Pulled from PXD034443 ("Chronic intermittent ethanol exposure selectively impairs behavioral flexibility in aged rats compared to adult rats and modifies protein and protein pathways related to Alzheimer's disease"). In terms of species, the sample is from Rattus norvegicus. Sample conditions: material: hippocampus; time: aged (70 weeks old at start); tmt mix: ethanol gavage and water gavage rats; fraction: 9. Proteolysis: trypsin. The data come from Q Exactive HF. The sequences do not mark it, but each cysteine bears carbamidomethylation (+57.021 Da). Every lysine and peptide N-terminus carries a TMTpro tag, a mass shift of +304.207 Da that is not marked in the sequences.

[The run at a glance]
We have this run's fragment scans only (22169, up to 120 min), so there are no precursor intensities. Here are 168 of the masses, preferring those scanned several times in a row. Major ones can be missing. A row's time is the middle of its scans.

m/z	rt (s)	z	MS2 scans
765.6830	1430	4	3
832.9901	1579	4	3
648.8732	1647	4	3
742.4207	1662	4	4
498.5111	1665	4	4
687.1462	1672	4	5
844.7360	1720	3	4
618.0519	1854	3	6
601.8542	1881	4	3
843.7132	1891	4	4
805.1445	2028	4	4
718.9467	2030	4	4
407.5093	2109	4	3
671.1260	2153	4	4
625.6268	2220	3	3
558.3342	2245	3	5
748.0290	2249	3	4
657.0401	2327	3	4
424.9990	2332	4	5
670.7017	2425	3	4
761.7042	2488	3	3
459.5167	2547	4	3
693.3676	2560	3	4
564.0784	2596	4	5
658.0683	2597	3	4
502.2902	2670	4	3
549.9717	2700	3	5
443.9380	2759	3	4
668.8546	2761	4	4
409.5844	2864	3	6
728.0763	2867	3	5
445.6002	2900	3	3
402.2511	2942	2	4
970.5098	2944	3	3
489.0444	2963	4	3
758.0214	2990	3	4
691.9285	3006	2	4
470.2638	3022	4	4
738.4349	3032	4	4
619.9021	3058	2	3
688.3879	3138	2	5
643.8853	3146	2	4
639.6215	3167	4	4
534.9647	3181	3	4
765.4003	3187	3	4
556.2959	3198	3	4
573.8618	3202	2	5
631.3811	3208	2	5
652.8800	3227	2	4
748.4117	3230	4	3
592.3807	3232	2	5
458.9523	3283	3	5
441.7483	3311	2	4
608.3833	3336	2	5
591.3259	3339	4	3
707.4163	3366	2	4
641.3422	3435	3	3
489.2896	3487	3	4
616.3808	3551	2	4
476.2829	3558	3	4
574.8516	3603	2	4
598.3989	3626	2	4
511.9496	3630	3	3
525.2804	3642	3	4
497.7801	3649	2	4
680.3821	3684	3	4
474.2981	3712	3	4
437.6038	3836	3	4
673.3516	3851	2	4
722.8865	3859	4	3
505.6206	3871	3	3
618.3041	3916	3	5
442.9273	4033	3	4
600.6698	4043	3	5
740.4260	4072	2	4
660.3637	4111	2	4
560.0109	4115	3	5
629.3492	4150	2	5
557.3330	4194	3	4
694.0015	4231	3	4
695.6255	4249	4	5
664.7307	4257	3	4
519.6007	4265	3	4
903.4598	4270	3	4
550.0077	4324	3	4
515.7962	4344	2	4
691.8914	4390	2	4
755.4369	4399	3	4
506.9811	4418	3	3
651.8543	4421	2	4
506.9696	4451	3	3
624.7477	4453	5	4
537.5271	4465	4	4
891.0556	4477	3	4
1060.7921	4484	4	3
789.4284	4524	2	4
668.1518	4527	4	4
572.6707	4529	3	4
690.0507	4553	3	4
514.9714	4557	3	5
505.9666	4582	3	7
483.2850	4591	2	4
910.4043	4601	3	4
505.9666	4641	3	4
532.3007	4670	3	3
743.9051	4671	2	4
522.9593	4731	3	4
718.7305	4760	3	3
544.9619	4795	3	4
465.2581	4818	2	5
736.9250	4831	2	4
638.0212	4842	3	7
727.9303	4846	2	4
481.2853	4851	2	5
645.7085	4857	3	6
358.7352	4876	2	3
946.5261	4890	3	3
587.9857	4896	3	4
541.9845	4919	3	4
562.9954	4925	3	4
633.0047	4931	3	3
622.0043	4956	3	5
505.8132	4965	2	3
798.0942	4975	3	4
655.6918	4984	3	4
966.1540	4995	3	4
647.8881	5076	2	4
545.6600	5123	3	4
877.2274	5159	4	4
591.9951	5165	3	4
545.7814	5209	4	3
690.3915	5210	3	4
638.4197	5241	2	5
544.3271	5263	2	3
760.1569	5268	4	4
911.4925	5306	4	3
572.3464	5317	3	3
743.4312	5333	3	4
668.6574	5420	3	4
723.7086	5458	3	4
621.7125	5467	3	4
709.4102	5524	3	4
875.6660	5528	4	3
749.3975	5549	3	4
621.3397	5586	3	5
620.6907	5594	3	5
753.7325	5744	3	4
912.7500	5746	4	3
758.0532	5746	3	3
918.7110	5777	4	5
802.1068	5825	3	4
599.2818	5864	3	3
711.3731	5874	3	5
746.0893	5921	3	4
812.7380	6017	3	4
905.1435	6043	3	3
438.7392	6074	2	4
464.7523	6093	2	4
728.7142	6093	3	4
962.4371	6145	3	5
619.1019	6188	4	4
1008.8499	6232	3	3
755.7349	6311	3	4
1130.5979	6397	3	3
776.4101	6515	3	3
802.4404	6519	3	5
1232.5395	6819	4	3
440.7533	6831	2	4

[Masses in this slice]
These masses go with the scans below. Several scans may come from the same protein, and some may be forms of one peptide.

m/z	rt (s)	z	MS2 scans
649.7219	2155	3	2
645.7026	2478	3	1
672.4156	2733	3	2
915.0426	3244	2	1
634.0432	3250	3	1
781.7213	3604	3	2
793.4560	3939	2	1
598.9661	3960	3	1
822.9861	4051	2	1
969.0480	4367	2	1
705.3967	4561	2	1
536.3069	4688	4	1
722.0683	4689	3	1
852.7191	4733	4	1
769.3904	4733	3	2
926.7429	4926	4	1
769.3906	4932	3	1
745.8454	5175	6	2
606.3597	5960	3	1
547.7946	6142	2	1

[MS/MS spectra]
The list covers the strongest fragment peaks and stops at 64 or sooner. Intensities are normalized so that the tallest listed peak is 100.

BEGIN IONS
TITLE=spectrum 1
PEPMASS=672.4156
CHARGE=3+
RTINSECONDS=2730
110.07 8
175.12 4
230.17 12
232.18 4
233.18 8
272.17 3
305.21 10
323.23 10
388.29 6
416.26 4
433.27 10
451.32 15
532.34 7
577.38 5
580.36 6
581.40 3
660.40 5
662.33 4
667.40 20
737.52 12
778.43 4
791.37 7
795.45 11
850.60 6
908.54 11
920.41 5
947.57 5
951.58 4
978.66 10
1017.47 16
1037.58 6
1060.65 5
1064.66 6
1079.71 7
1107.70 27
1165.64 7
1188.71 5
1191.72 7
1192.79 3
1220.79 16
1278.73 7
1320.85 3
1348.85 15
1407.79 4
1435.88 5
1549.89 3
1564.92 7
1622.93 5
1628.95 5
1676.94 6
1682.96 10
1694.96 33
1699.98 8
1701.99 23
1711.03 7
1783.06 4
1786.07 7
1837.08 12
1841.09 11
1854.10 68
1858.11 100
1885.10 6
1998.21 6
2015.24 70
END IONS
Candidates, best first:
1) KIQELQSEK	0.99
Peak assignments: 2015.24 p | 1107.70 b4 | 667.40 y3 | 1220.79 b5 | 451.32 y1 | 1348.85 b6 | 737.52 b1 | 908.54 y5 | 795.45 y4 | 978.66 b3 | 305.21 whole tag | 1165.64 y7 | 1564.92 b8 | 1079.71 a4 | 1278.73 y8 | 1037.58 y6 | 850.60 b2 | 580.36 y2 | 1435.88 b7 | 778.43 y4-NH3 | 1192.79 a5 | 1320.85 a6

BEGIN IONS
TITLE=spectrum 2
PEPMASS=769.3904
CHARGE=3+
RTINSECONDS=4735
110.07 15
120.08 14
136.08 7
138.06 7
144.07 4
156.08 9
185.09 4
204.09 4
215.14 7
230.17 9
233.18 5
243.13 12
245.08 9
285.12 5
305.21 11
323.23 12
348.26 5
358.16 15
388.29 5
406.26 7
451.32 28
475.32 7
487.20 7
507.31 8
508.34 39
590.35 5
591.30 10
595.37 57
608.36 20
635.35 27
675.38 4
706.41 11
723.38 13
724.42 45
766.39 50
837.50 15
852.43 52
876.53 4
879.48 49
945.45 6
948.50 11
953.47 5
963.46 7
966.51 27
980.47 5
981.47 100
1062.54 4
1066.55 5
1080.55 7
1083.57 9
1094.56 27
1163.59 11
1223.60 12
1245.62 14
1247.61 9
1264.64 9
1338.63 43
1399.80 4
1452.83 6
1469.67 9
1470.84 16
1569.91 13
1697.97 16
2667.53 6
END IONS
Candidates, best first:
1) TTTN(deam)EELEDMLESGK	0.99
Peak assignments: 981.47 b6 | 595.37 y3 | 852.43 b5 | 724.42 y4 | 1338.63 b9 | 508.34 y2 | 451.32 y1 | 1094.56 b7 | 608.36 b3 | 837.50 y5 | 358.16 int. LED | 723.38 b4 | 243.13 int. EL | 1223.60 b8 | 706.41 y4-H2O | 305.21 whole tag | 1469.67 b10 | 1083.57 y7 | 245.08 int. N(deam)E | 507.31 b2 | 215.14 int. EL-CO | 963.46 b6-H2O | 487.20 int. N(deam)EEL | 406.26 b1 | 590.35 b3-H2O | 953.47 a6 | 1066.55 a7

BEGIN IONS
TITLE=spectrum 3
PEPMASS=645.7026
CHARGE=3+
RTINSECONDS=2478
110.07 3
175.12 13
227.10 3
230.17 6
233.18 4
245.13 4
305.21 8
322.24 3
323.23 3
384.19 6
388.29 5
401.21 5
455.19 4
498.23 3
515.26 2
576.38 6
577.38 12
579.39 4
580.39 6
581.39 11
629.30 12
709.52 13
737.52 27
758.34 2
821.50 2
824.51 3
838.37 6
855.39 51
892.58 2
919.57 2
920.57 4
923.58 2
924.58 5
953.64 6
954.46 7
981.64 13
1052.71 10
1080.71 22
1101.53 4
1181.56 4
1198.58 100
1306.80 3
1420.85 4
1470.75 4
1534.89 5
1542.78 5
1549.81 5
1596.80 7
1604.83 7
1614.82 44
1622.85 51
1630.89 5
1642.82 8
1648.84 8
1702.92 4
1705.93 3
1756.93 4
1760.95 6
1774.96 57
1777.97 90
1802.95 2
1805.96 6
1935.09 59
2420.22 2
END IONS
Candidates, best first:
1) KPFVPENNPER	0.99
Peak assignments: 1198.58 y10 | 1935.09 p | 855.39 y7 | 737.52 b1 | 1080.71 b4 | 981.64 b3 | 175.12 y1 | 709.52 a1 | 629.30 y5 | 1052.71 a4 | 305.21 whole tag | 954.46 y8 | 838.37 y7-NH3 | 384.19 y3-NH3 | 953.64 a3 | 401.21 y3 | 1534.89 b8 | 1181.56 y10-NH3 | 455.19 int. PENN | 1420.85 b7 | 1101.53 y9 | 498.23 y4-NH3 | 1306.80 b6 | 515.26 y4 | 758.34 y6

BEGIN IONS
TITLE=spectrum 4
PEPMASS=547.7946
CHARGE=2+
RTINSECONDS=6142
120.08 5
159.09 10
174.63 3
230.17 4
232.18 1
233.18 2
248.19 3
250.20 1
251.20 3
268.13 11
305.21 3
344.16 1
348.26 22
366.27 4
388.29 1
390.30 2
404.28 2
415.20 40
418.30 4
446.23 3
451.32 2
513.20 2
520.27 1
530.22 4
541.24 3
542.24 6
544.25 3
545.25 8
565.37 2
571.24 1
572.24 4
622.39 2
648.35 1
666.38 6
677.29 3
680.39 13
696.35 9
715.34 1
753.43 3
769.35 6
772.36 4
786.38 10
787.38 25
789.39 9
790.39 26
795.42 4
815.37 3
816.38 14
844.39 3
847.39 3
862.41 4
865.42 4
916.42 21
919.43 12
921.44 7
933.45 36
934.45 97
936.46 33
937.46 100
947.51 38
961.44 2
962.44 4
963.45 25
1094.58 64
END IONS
Candidates, best first: unknown

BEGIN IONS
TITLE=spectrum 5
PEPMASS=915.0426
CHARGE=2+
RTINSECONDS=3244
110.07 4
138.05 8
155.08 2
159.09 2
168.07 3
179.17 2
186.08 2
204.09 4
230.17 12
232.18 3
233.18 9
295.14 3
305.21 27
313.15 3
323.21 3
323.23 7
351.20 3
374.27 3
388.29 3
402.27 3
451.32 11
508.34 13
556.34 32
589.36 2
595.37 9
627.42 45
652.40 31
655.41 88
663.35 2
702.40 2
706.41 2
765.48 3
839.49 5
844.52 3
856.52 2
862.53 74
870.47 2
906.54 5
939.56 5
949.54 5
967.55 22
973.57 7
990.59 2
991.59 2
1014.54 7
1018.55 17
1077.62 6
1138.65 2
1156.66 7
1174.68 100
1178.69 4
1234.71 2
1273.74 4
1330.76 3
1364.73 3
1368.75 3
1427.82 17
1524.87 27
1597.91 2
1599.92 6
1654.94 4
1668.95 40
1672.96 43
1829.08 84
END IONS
Candidates, best first:
1) PPGVPSQPIGSGK	0.99
Peak assignments: 1174.68 y9 | 655.41 b4 | 1829.08 p | 862.53 y6 | 627.42 a4 | 556.34 b3 | 652.40 y4 | 305.21 whole tag | 967.55 b7 | 1427.82 y12 | 508.34 y2 | 451.32 y1 | 595.37 y3 | 1156.66 y9-H2O | 973.57 y7-NH3 | 1077.62 y8 | 839.49 b6 | 949.54 b7-H2O | 906.54 p-NH3++ | 939.56 a7 | 1273.74 y10 | 351.20 int. PGVP | 374.27 a1 | 765.48 y5 | 295.14 int. PSQ-H2O | 1330.76 y11 | 402.27 b1 | 844.52 y6-H2O | 313.15 int. PSQ | 991.59 y7 iso1 | 155.08 int. PG | 990.59 y7 | 1234.71 b10

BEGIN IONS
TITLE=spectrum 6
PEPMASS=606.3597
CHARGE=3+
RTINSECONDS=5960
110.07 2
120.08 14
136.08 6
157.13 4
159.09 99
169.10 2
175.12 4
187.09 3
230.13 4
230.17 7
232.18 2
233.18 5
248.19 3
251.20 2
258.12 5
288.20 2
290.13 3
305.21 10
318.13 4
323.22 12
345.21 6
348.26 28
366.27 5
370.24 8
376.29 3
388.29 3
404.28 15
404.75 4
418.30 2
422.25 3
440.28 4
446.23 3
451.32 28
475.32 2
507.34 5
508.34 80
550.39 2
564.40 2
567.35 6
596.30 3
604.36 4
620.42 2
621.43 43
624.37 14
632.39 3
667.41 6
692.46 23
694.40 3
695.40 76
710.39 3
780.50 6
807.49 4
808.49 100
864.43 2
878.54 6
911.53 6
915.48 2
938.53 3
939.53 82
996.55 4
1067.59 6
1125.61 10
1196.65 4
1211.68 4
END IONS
Candidates, best first:
1) VYGALMWALGK	0.99
Peak assignments: 808.49 b5 | 159.09 immonium W | 939.53 b6 | 508.34 y2 | 695.40 b4 | 621.43 y3 | 451.32 y1 | 692.46 y4 | 404.28 b1 | 624.37 b3 | 1125.61 b7 | 305.21 whole tag | 136.08 immonium Y | 911.53 a6 | 780.50 a5 | 667.41 a4 | 878.54 y5 | 567.35 b2 | 258.12 int. WA | 230.13 int. WA-CO | 318.13 int. MW | 1196.65 b8 | 290.13 int. MW-CO | 376.29 a1

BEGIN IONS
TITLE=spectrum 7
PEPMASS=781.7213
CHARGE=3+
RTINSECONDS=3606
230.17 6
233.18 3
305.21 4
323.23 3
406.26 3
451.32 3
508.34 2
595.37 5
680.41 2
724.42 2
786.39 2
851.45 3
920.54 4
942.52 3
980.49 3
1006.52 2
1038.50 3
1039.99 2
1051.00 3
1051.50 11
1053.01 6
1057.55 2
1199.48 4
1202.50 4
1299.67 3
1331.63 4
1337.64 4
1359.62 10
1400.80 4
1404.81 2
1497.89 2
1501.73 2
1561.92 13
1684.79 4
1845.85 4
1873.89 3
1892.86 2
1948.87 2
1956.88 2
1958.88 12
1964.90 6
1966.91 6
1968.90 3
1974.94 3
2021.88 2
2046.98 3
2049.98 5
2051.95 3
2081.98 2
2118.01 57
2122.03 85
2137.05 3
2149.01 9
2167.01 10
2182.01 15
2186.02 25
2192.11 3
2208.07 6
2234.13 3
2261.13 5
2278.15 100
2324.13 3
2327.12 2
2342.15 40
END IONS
Candidates, best first:
1) TTTNEELEDM(ox)LESGK with a sodium ion in place of a proton (+21.982 Da) (unlocalised)	0.40
Peak assignments: 1359.62 b9 | 595.37 y3 | 1331.63 a9 | 920.54 y6-CH4SO | 1684.79 b12-CH4SO | 305.21 whole tag | 980.49 b6 | 406.26 b1 | 1873.89 y14-CH4SO | 1299.67 y9-CH4SO | 451.32 y1 | 851.45 b5 | 508.34 y2 | 724.42 y4 | 1057.55 y7-CH4SO

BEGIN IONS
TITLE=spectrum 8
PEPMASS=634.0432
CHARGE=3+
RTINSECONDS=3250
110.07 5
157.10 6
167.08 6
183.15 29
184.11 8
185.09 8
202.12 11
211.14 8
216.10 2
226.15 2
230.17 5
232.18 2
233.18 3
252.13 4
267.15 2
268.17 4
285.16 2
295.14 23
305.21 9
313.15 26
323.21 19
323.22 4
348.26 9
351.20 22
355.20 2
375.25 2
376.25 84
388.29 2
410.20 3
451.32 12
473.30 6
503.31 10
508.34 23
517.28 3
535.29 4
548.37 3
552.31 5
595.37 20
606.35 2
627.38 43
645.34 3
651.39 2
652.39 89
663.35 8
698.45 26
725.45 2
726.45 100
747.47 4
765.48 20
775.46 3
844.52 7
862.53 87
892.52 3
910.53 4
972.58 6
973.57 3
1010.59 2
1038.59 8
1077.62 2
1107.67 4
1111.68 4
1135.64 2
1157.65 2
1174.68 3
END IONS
Against scan 5, this peptide measures about 71.04 Da heavier. Recurring here: that scan's y1, y2, y3, y4, y5, y6, y8 and y9. Shifted by that mass: scan 5's b1 to 473.30 (b2 here), b3 to 627.38 (b4 here), b4 to 726.45 (b5 here), b6 to 910.53 (b7 here), b7 to 1038.59 (b8 here).
Candidates, best first:
1) APPGVPSQPIGSGK	0.99
Peak assignments: 726.45 b5 | 652.39 y4 | 862.53 y6 | 376.25 b1 | 627.38 b4 | 183.15 int. PI-CO | 698.45 a5 | 313.15 int. PSQ | 295.14 int. PSQ-H2O | 508.34 y2 | 351.20 int. PPGV | 595.37 y3 | 765.48 y5 | 451.32 y1 | 305.21 whole tag | 348.26 a1 | 185.09 int. PS | 211.14 int. PI | 1038.59 b8 | 844.52 y6-H2O | 473.30 b2 | 972.58 y7-H2O | 157.10 int. GV | 167.08 int. PS-H2O | 535.29 int. PPGVPS | 910.53 b7 | 268.17 int. PIG | 747.47 y5-H2O | 252.13 int. PPG | 1174.68 y9 | 973.57 y7-NH3 | 410.20 int. PSQP | 892.52 b7-H2O | 1157.65 y9-NH3 | 1135.64 b9 | 1010.59 a8 | 355.20 int. PIGS | 216.10 int. SQ | 1077.62 y8

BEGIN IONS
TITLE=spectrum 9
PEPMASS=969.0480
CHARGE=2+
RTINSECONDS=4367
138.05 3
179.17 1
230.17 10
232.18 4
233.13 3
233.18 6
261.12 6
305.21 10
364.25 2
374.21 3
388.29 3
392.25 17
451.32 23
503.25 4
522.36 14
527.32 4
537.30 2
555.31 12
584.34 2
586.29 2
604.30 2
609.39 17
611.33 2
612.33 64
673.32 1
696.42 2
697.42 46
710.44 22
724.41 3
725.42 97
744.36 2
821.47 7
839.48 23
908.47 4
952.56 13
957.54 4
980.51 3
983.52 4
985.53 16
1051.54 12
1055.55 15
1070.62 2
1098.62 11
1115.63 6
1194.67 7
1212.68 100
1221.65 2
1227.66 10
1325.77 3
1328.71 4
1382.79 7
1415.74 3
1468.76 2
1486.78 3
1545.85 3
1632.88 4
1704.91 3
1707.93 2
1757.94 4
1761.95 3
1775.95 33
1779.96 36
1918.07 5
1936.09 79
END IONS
Candidates, best first:
1) SYGIPYIETSAK	0.99
Peak assignments: 1212.68 y8 | 725.42 b4 | 612.33 b3 | 697.42 a4 | 839.48 y5 | 451.32 y1 | 710.44 y4 | 392.25 b1 | 609.39 y3 | 985.53 b6 | 522.36 y2 | 952.56 y6 | 555.31 b2 | 1098.62 b7 | 1227.66 b8 | 305.21 whole tag | 1194.67 y8-H2O | 821.47 y5-H2O | 1382.79 y10 | 1115.63 y7 | 261.12 int. PY | 957.54 a6 | 527.32 a2 | 1328.71 b9 | 503.25 int. PYIE | 1545.85 y11 | 374.21 int. IPY | 1325.77 y9 | 1486.78 b11 | 1415.74 b10 | 233.13 int. PY-CO | 364.25 a1 | 1070.62 a7 | 537.30 b2-H2O | 604.30 int. PYIET | 1468.76 b11-H2O | 584.34 a3

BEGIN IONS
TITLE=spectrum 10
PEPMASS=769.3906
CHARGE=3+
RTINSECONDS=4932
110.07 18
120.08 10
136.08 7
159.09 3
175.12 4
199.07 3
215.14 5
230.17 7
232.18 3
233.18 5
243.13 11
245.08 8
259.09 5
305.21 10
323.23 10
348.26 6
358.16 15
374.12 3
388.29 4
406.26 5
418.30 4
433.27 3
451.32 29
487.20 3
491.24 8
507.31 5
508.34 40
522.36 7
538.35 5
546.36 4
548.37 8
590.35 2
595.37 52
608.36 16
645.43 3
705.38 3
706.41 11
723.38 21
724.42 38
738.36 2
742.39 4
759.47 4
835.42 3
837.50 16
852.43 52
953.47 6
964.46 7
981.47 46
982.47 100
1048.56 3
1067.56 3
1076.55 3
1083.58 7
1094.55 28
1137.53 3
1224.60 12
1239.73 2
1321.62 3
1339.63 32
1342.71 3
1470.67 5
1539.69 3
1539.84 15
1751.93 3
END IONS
The same precursor as scan 2, but 3 min later. Recurring here: scan 2's b6, b7, y1, y2, y3, y4, y5 and y7.
Candidates, best first:
1) TTTN(deam)EELEDMLESGK	0.99
Peak assignments: 852.43 b5 | 595.37 y3 | 981.47 b6 | 508.34 y2 | 724.42 y4 | 451.32 y1 | 1094.55 b7 | 723.38 b4 | 837.50 y5 | 608.36 b3 | 358.16 int. LED | 706.41 y4-H2O | 243.13 int. EL | 305.21 whole tag | 245.08 int. N(deam)E | 1083.58 y7 | 953.47 a6 | 507.31 b2 | 406.26 b1 | 259.09 int. EE | 215.14 int. EL-CO | 1076.55 b7-H2O | 487.20 int. N(deam)EEL | 705.38 b4-H2O | 374.12 int. N(deam)EE | 590.35 b3-H2O

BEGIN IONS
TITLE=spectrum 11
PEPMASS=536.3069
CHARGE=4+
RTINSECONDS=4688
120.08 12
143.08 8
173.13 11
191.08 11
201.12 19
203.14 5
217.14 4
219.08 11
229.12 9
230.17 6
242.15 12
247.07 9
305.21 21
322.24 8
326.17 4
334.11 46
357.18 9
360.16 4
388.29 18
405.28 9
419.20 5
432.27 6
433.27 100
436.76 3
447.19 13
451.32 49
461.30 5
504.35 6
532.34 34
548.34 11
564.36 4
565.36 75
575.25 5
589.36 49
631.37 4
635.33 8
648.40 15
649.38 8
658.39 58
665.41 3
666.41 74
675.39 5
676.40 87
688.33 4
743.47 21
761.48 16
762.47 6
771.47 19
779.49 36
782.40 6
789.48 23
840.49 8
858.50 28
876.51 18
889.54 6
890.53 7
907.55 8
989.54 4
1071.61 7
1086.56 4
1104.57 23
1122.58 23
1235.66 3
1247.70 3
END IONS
Candidates, best first:
1) QVGSISMDLQLTNK	0.99
Peak assignments: 433.27 b1 | 676.40 b4 | 565.36 y2 | 666.41 y3 | 658.39 b4-H2O | 451.32 y1 | 589.36 b3 | 334.11 int. SMD | 779.49 y4 | 532.34 b2 | 858.50 b6-H2O | 1104.57 b8-H2O | 1122.58 b8 | 789.48 b5 | 305.21 whole tag | 771.47 b5-H2O | 201.12 int. SI | 876.51 b6 | 761.48 y4-H2O | 648.40 y3-H2O | 447.19 int. ISMD | 242.15 int. LQ | 191.08 int. SM-CO | 548.34 y2-NH3 | 219.08 int. SM | 173.13 int. SI-CO | 405.28 a1 | 357.18 int. DLQ | 247.07 int. MD | 229.12 int. DL | 907.55 y5 | 649.38 y3-NH3 | 890.53 y5-NH3 | 1071.61 p++ | 889.54 y5-H2O | 762.47 y4-NH3 | 504.35 a2 | 419.20 int. SISM | 989.54 b7-H2O | 360.16 int. MDL | 1235.66 b9

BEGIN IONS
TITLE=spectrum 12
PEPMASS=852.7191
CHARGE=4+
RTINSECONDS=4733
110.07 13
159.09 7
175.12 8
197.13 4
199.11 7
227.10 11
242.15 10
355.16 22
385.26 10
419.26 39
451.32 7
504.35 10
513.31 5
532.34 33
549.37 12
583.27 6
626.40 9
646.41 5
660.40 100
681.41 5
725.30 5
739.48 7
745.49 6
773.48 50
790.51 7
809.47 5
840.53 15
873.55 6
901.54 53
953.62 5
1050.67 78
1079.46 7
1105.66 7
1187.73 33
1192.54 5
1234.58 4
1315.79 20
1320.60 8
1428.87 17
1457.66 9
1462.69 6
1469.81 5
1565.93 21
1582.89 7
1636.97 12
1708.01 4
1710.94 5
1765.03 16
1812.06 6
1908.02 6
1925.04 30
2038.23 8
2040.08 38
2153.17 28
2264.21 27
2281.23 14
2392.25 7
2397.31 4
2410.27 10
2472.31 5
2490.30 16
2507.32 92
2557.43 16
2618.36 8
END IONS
Candidates, best first:
1) NIQLQPEQLDCGAAHLQHPLTILQPLR	0.99
Peak assignments: 660.40 b3 | 2507.32 y22 | 1050.67 y9 | 901.54 b5 | 773.48 b4 | 419.26 b1 | 2040.08 y18 | 532.34 b2 | 1187.73 y10 | 1925.04 y17 | 2153.17 y19 | 2264.21 y20-NH3 | 355.16 int. QPE | 1565.93 y13 | 1315.79 y11 | 1428.87 y12 | 2490.30 y22-NH3 | 1765.03 y16 | 840.53 y7 | 2281.23 y20 | 110.07 immonium H | 1636.97 y14 | 227.10 int. PE | 504.35 a2 | 385.26 y3 | 2410.27 y21 | 242.15 int. IQ | 626.40 y5 | 175.12 y1 | 2618.36 y23-NH3 | 199.11 int. PE-CO | 2392.25 y21-H2O | 739.48 y6 | 873.55 a5 | 1908.02 y17-NH3 | 583.27 int. PEQLD | 745.49 a4 | 513.31 y4 | 953.62 y8 | 1708.01 y15
Likely interfering peptide: ELVNDDEDIDWVQTEK (3+), giving 451.32 y1 | 646.41 b3 | 681.41 y3 | 809.47 y4 | 1234.58 b8 | 1462.69 b10

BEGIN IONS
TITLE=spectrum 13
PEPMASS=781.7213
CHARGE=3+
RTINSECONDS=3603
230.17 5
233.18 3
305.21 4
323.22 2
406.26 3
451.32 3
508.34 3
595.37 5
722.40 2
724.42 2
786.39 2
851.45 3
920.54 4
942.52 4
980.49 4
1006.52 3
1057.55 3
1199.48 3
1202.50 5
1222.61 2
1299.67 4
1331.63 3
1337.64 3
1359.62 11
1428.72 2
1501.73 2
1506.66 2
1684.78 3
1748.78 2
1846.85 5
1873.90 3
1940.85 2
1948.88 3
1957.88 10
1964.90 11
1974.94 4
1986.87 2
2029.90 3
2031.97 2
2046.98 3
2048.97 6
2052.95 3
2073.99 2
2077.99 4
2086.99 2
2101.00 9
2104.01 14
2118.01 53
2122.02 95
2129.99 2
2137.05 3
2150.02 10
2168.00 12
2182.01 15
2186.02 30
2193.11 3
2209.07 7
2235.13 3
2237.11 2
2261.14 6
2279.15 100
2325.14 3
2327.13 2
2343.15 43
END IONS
Candidates, best first:
1) TTTNEELEDM(ox)LESGK with a sodium ion in place of a proton (+21.982 Da) (unlocalised)	0.40
Peak assignments: 2343.15 p | 1359.62 b9 | 595.37 y3 | 920.54 y6-CH4SO | 980.49 b6 | 305.21 whole tag | 1299.67 y9-CH4SO | 1331.63 a9 | 1873.90 y14-CH4SO | 1684.78 b12-CH4SO | 406.26 b1 | 1057.55 y7-CH4SO | 451.32 y1 | 851.45 b5 | 508.34 y2 | 1428.72 y10-CH4SO | 724.42 y4 | 1222.61 b8 | 722.40 b4 | 1748.78 b12 | 1506.66 b10

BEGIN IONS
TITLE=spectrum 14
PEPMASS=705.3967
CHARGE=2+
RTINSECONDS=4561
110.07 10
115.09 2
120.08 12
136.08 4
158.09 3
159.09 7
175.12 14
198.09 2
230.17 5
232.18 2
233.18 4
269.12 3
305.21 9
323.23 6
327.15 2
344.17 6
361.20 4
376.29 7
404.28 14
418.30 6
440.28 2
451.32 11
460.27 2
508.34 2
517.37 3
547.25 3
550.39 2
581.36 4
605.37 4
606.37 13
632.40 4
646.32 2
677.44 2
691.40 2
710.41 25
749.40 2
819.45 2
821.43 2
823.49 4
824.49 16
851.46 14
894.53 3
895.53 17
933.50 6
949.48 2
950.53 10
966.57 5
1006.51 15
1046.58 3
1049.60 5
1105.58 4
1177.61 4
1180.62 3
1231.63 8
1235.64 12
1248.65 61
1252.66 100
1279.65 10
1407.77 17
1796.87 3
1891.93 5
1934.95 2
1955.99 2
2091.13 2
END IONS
Candidates, best first:
1) VGGADFVVWR	0.99
Peak assignments: 1006.51 y9 | 175.12 y1 | 404.28 b1 | 851.46 b6 | 120.08 immonium F | 950.53 b7 | 305.21 whole tag | 376.29 a1 | 159.09 immonium W | 344.17 y2-NH3 | 1049.60 b8 | 361.20 y2 | 158.09 y1-NH3 | 949.48 y8 | 460.27 y3 | 821.43 y6

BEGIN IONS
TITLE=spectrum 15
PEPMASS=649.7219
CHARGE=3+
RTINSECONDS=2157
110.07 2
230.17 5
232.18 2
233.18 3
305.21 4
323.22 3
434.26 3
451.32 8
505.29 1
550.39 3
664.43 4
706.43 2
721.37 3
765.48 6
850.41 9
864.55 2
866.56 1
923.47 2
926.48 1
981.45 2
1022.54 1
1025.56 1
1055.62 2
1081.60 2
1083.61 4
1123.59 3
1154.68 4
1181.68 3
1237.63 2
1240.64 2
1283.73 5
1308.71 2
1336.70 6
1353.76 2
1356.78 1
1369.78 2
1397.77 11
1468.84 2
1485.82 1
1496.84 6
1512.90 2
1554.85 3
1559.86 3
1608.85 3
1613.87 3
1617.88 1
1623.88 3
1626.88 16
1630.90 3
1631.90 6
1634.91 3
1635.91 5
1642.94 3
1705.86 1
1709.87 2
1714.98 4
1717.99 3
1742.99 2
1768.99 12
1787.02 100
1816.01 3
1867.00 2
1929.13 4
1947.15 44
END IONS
Candidates, best first:
1) EKGCVTNVK	0.99
Peak assignments: 1947.15 p | 1397.77 b7 | 451.32 y1 | 1496.84 b8 | 765.48 y4 | 1283.73 b6 | 1083.61 b4 | 664.43 y3 | 305.21 whole tag | 550.39 y2 | 434.26 b1 | 1081.60 y7 | 1055.62 a4 | 1468.84 a8 | 864.55 y5 | 1369.78 a7 | 866.56 b2

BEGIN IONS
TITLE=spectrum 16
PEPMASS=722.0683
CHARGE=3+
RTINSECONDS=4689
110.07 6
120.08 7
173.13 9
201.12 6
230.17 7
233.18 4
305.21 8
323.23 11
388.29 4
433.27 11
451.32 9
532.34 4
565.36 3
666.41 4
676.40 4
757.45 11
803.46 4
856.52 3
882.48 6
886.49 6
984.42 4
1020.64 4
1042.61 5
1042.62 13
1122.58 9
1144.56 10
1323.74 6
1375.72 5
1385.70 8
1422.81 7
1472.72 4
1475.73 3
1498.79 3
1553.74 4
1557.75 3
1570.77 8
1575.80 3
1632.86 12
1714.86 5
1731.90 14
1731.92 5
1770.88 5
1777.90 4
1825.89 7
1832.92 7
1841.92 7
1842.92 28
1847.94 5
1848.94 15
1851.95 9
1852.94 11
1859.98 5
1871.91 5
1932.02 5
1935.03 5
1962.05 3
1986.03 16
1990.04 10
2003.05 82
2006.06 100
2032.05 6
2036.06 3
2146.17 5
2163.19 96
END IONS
Candidates, best first:
1) QVGSISMDLQLTNK and a sodium ion in place of a proton (+21.982 Da), position not fixed by the fragments	0.40
Peak assignments: 1632.86 y12 | 433.27 b1 | 1144.56 b8 | 451.32 y1 | 305.21 whole tag | 1385.70 b10 | 1375.72 y9 | 1731.92 y13 | 666.41 y3 | 532.34 b2 | 1020.64 y6 | 676.40 b4 | 565.36 y2 | 1498.79 b11

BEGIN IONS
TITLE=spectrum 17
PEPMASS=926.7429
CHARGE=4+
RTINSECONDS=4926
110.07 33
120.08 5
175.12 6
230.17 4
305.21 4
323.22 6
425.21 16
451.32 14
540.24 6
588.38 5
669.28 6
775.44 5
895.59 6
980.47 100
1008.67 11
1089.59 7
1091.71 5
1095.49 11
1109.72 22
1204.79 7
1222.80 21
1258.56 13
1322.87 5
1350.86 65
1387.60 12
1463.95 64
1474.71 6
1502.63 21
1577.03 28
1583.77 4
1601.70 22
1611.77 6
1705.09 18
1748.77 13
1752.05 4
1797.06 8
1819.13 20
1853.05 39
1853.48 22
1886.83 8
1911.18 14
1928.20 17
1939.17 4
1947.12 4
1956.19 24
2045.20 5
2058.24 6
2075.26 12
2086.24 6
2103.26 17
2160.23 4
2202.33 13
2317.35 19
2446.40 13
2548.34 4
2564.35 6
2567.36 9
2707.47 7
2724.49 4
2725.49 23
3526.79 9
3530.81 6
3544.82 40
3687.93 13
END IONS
Candidates, best first:
1) KSALTIQLIQNHFVDEYDPTIEDSYR	0.99
Peak assignments: 980.47 y8 | 1350.86 b7 | 1463.95 b8 | 110.07 immonium H | 1577.03 b9 | 1956.19 b12 | 1109.72 b5 | 1601.70 y13 | 1502.63 y12 | 1222.80 b6 | 1819.13 b11 | 2317.35 b15 | 1705.09 b10 | 1928.20 a12 | 2103.26 b13 | 425.21 y3 | 2202.33 b14 | 1748.77 y14 | 2446.40 b16 | 1258.56 y10 | 1387.60 y11 | 2075.26 a13 | 1095.49 y9 | 1008.67 b4 | 1204.79 b6-H2O | 2707.47 b18-NH3 | 895.59 b3 | 540.24 y4 | 2086.24 b13-NH3 | 669.28 y5 | 175.12 y1 | 120.08 immonium F | 1322.87 a7 | 1091.71 b5-H2O | 2724.49 b18 | 1939.17 b12-NH3 | 305.21 whole tag

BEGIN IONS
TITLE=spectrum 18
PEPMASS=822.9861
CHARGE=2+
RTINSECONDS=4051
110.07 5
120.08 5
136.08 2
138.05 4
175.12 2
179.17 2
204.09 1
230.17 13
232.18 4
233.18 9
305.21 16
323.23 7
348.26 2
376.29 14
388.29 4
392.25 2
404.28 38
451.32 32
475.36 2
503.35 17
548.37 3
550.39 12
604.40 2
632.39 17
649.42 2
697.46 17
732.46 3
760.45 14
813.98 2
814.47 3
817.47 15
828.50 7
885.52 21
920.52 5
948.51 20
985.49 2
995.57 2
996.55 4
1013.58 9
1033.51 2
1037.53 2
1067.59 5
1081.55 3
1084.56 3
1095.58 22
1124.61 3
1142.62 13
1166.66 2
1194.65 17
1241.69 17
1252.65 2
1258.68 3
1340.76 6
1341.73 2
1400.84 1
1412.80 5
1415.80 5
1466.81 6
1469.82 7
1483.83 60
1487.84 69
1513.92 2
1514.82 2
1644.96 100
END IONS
Candidates, best first:
1) VVEQGMFVK	0.99
Peak assignments: 1644.96 p | 404.28 b1 | 451.32 y1 | 1095.58 b7 | 885.52 y5 | 948.51 b6 | 1241.69 y8 | 632.39 b3 | 1194.65 b8 | 503.35 b2 | 697.46 y3 | 305.21 whole tag | 817.47 b5 | 376.29 a1 | 760.45 b4 | 1142.62 y7 | 550.39 y2 | 1013.58 y6 | 828.50 y4 | 920.52 a6 | 120.08 immonium F | 1067.59 a7 | 996.55 y6-NH3 | 732.46 a4 | 1124.61 y7-H2O | 814.47 p-NH3++ | 604.40 a3 | 813.98 p-H2O++ | 1166.66 a8 | 475.36 a2

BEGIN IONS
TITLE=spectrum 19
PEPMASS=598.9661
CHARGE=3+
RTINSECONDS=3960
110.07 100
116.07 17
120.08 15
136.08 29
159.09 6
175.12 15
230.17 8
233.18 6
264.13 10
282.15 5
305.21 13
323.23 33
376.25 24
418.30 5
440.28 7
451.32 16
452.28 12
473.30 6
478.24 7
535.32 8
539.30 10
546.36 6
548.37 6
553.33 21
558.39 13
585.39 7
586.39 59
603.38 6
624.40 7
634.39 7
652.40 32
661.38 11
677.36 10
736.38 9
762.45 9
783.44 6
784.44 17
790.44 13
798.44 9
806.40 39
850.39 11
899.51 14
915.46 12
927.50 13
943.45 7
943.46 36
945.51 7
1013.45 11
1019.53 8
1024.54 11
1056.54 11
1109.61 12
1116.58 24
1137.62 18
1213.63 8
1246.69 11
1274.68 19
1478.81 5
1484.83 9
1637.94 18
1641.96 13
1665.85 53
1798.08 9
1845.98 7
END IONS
Candidates, best first:
1) FTVMYNEQMATR	0.99
Peak assignments: 652.40 b3 | 136.08 immonium Y | 553.33 b2 | 120.08 immonium F | 175.12 y1 | 305.21 whole tag | 452.28 b1 | 535.32 b2-H2O | 634.39 b3-H2O | 478.24 y4 | 624.40 a3 | 783.44 b4

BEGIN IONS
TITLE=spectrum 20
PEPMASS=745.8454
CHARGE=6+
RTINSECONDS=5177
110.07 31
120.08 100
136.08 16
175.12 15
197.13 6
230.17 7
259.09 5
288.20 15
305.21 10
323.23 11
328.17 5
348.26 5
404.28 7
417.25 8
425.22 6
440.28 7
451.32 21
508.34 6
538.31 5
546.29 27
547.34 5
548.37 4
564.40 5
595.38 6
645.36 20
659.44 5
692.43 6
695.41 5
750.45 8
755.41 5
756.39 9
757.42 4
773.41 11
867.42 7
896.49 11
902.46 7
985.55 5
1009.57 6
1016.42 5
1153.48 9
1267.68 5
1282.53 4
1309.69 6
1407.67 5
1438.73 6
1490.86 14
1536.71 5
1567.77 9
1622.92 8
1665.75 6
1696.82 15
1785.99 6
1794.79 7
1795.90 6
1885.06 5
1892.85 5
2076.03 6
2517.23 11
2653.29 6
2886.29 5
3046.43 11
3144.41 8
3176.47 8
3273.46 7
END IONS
Candidates, best first:
1) SAKDS(ph)DDEEEVVHVDRDHFMDEFFEQVEEIR	0.45
2) S(ph)AKDSDDEEEVVHVDRDHFMDEFFEQVEEIR	0.40
Positional isomers that this scan does not fully resolve.
Peak assignments, taking the likeliest candidate: 120.08 immonium F | 110.07 immonium H | 546.29 y4 | 645.36 y5 | 288.20 y2 | 1696.82 b10-H3PO4 | 175.12 y1 | 773.41 y6 | 2517.23 b17-H3PO4 | 305.21 whole tag | 1567.77 b9-H3PO4 | 756.39 y6-NH3 | 3176.47 b22-H3PO4 | 417.25 y3 | 1794.79 b10 | 902.46 y7 | 1438.73 b8-H3PO4 | 1795.90 b11-H3PO4 | 1665.75 b9 | 1309.69 b7-H3PO4 | 755.41 y6-H2O | 1407.67 b7 | 1536.71 b8 | 259.09 int. EE

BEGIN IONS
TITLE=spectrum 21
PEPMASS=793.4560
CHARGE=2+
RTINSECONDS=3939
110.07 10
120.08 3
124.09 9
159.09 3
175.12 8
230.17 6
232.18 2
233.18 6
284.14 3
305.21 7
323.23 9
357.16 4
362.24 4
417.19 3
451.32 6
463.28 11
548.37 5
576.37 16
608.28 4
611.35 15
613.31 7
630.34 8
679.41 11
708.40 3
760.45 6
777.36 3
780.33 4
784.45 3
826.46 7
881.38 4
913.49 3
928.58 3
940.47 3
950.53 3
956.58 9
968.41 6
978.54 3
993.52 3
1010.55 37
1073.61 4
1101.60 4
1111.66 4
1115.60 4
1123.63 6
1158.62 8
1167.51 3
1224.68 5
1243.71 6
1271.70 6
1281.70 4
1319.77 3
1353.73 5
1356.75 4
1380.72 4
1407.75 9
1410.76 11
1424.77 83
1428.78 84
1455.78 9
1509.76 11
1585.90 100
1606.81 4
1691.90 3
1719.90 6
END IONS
Candidates, best first:
1) GTLPSPVPVCVR	0.99
Peak assignments: 1585.90 p | 1010.55 y9 | 576.37 b3 | 463.28 b2 | 956.58 b7 | 175.12 y1 | 630.34 y5 | 613.31 y5-NH3 | 826.46 y7 | 305.21 whole tag | 760.45 b5 | 1123.63 y10 | 548.37 a3 | 1224.68 y11 | 362.24 b1 | 357.16 int. PVC | 784.45 p-H2O++ | 913.49 y8 | 928.58 a7 | 417.19 y3-NH3 | 993.52 y9-NH3

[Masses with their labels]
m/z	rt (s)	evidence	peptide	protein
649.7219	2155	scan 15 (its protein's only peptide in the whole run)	EKGCVTNVK	Ctss (rests on one peptide)
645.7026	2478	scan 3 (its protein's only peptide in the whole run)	KPFVPENNPER	Surf1 (rests on one peptide)
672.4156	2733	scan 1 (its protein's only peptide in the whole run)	KIQELQSEK	Rock1 (rests on one peptide)
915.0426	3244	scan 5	PPGVPSQPIGSGK	Dnm1
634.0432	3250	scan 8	APPGVPSQPIGSGK	Dnm1
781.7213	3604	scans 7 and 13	TTTNEELEDM(ox)LESGK + a sodium ion in place of a proton (+21.982 Da) (site open) (only a guess)	Stx1b, if the peptide is right
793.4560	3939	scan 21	GTLPSPVPVCVR	Plxnd1
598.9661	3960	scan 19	FTVMYNEQMATR	Tmt1a
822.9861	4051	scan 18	VVEQGMFVK	Usp15
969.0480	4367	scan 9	SYGIPYIETSAK	Hras
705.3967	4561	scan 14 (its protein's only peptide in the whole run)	VGGADFVVWR	Lemd3 (rests on one peptide)
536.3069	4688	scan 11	QVGSISMDLQLTNK	Ap1b1
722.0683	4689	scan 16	QVGSISMDLQLTNK, carrying a sodium ion in place of a proton (+21.982 Da) at an undetermined site (only a guess)	Ap1b1, if the peptide is right
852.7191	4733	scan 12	NIQLQPEQLDCGAAHLQHPLTILQPLR	Plxnd1
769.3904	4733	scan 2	TTTN(deam)EELEDMLESGK	Stx1b
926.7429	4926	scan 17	KSALTIQLIQNHFVDEYDPTIEDSYR	Hras (or a close relative)
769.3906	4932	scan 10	TTTN(deam)EELEDMLESGK	Stx1b
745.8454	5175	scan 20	SAKDS(ph)DDEEEVVHVDRDHFMDEFFEQVEEIR (site uncertain)	Stx1b
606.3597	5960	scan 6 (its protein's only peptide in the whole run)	VYGALMWALGK	Ehd2 (rests on one peptide)
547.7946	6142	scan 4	unknown	-

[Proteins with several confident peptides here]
- Scans 2, 10 and 20: 2 peptides of Syntaxin-1B (Stx1b, P61265). These scans cover residues 10-40 and 158-172 of its 288 residues. Scans 7 and 13 may belong here too.
- Scans 5 and 8: 2 peptides of Isoform 4 of Dynamin-1 (Dnm1, P21575-4). These scans cover residues 839-852 of its 856 residues.
- Scans 9 and 17: 2 peptides of GTPase HRas (Hras, P20171). These scans cover residues 16-41 and 136-147 of its 189 residues. 1 of the peptides could also come from a close relative.
- Scans 12 and 21: 2 peptides of Plexin-D1 (Plxnd1, D4AA77). These scans cover residues 508-534 and 1112-1123 of its 1996 residues.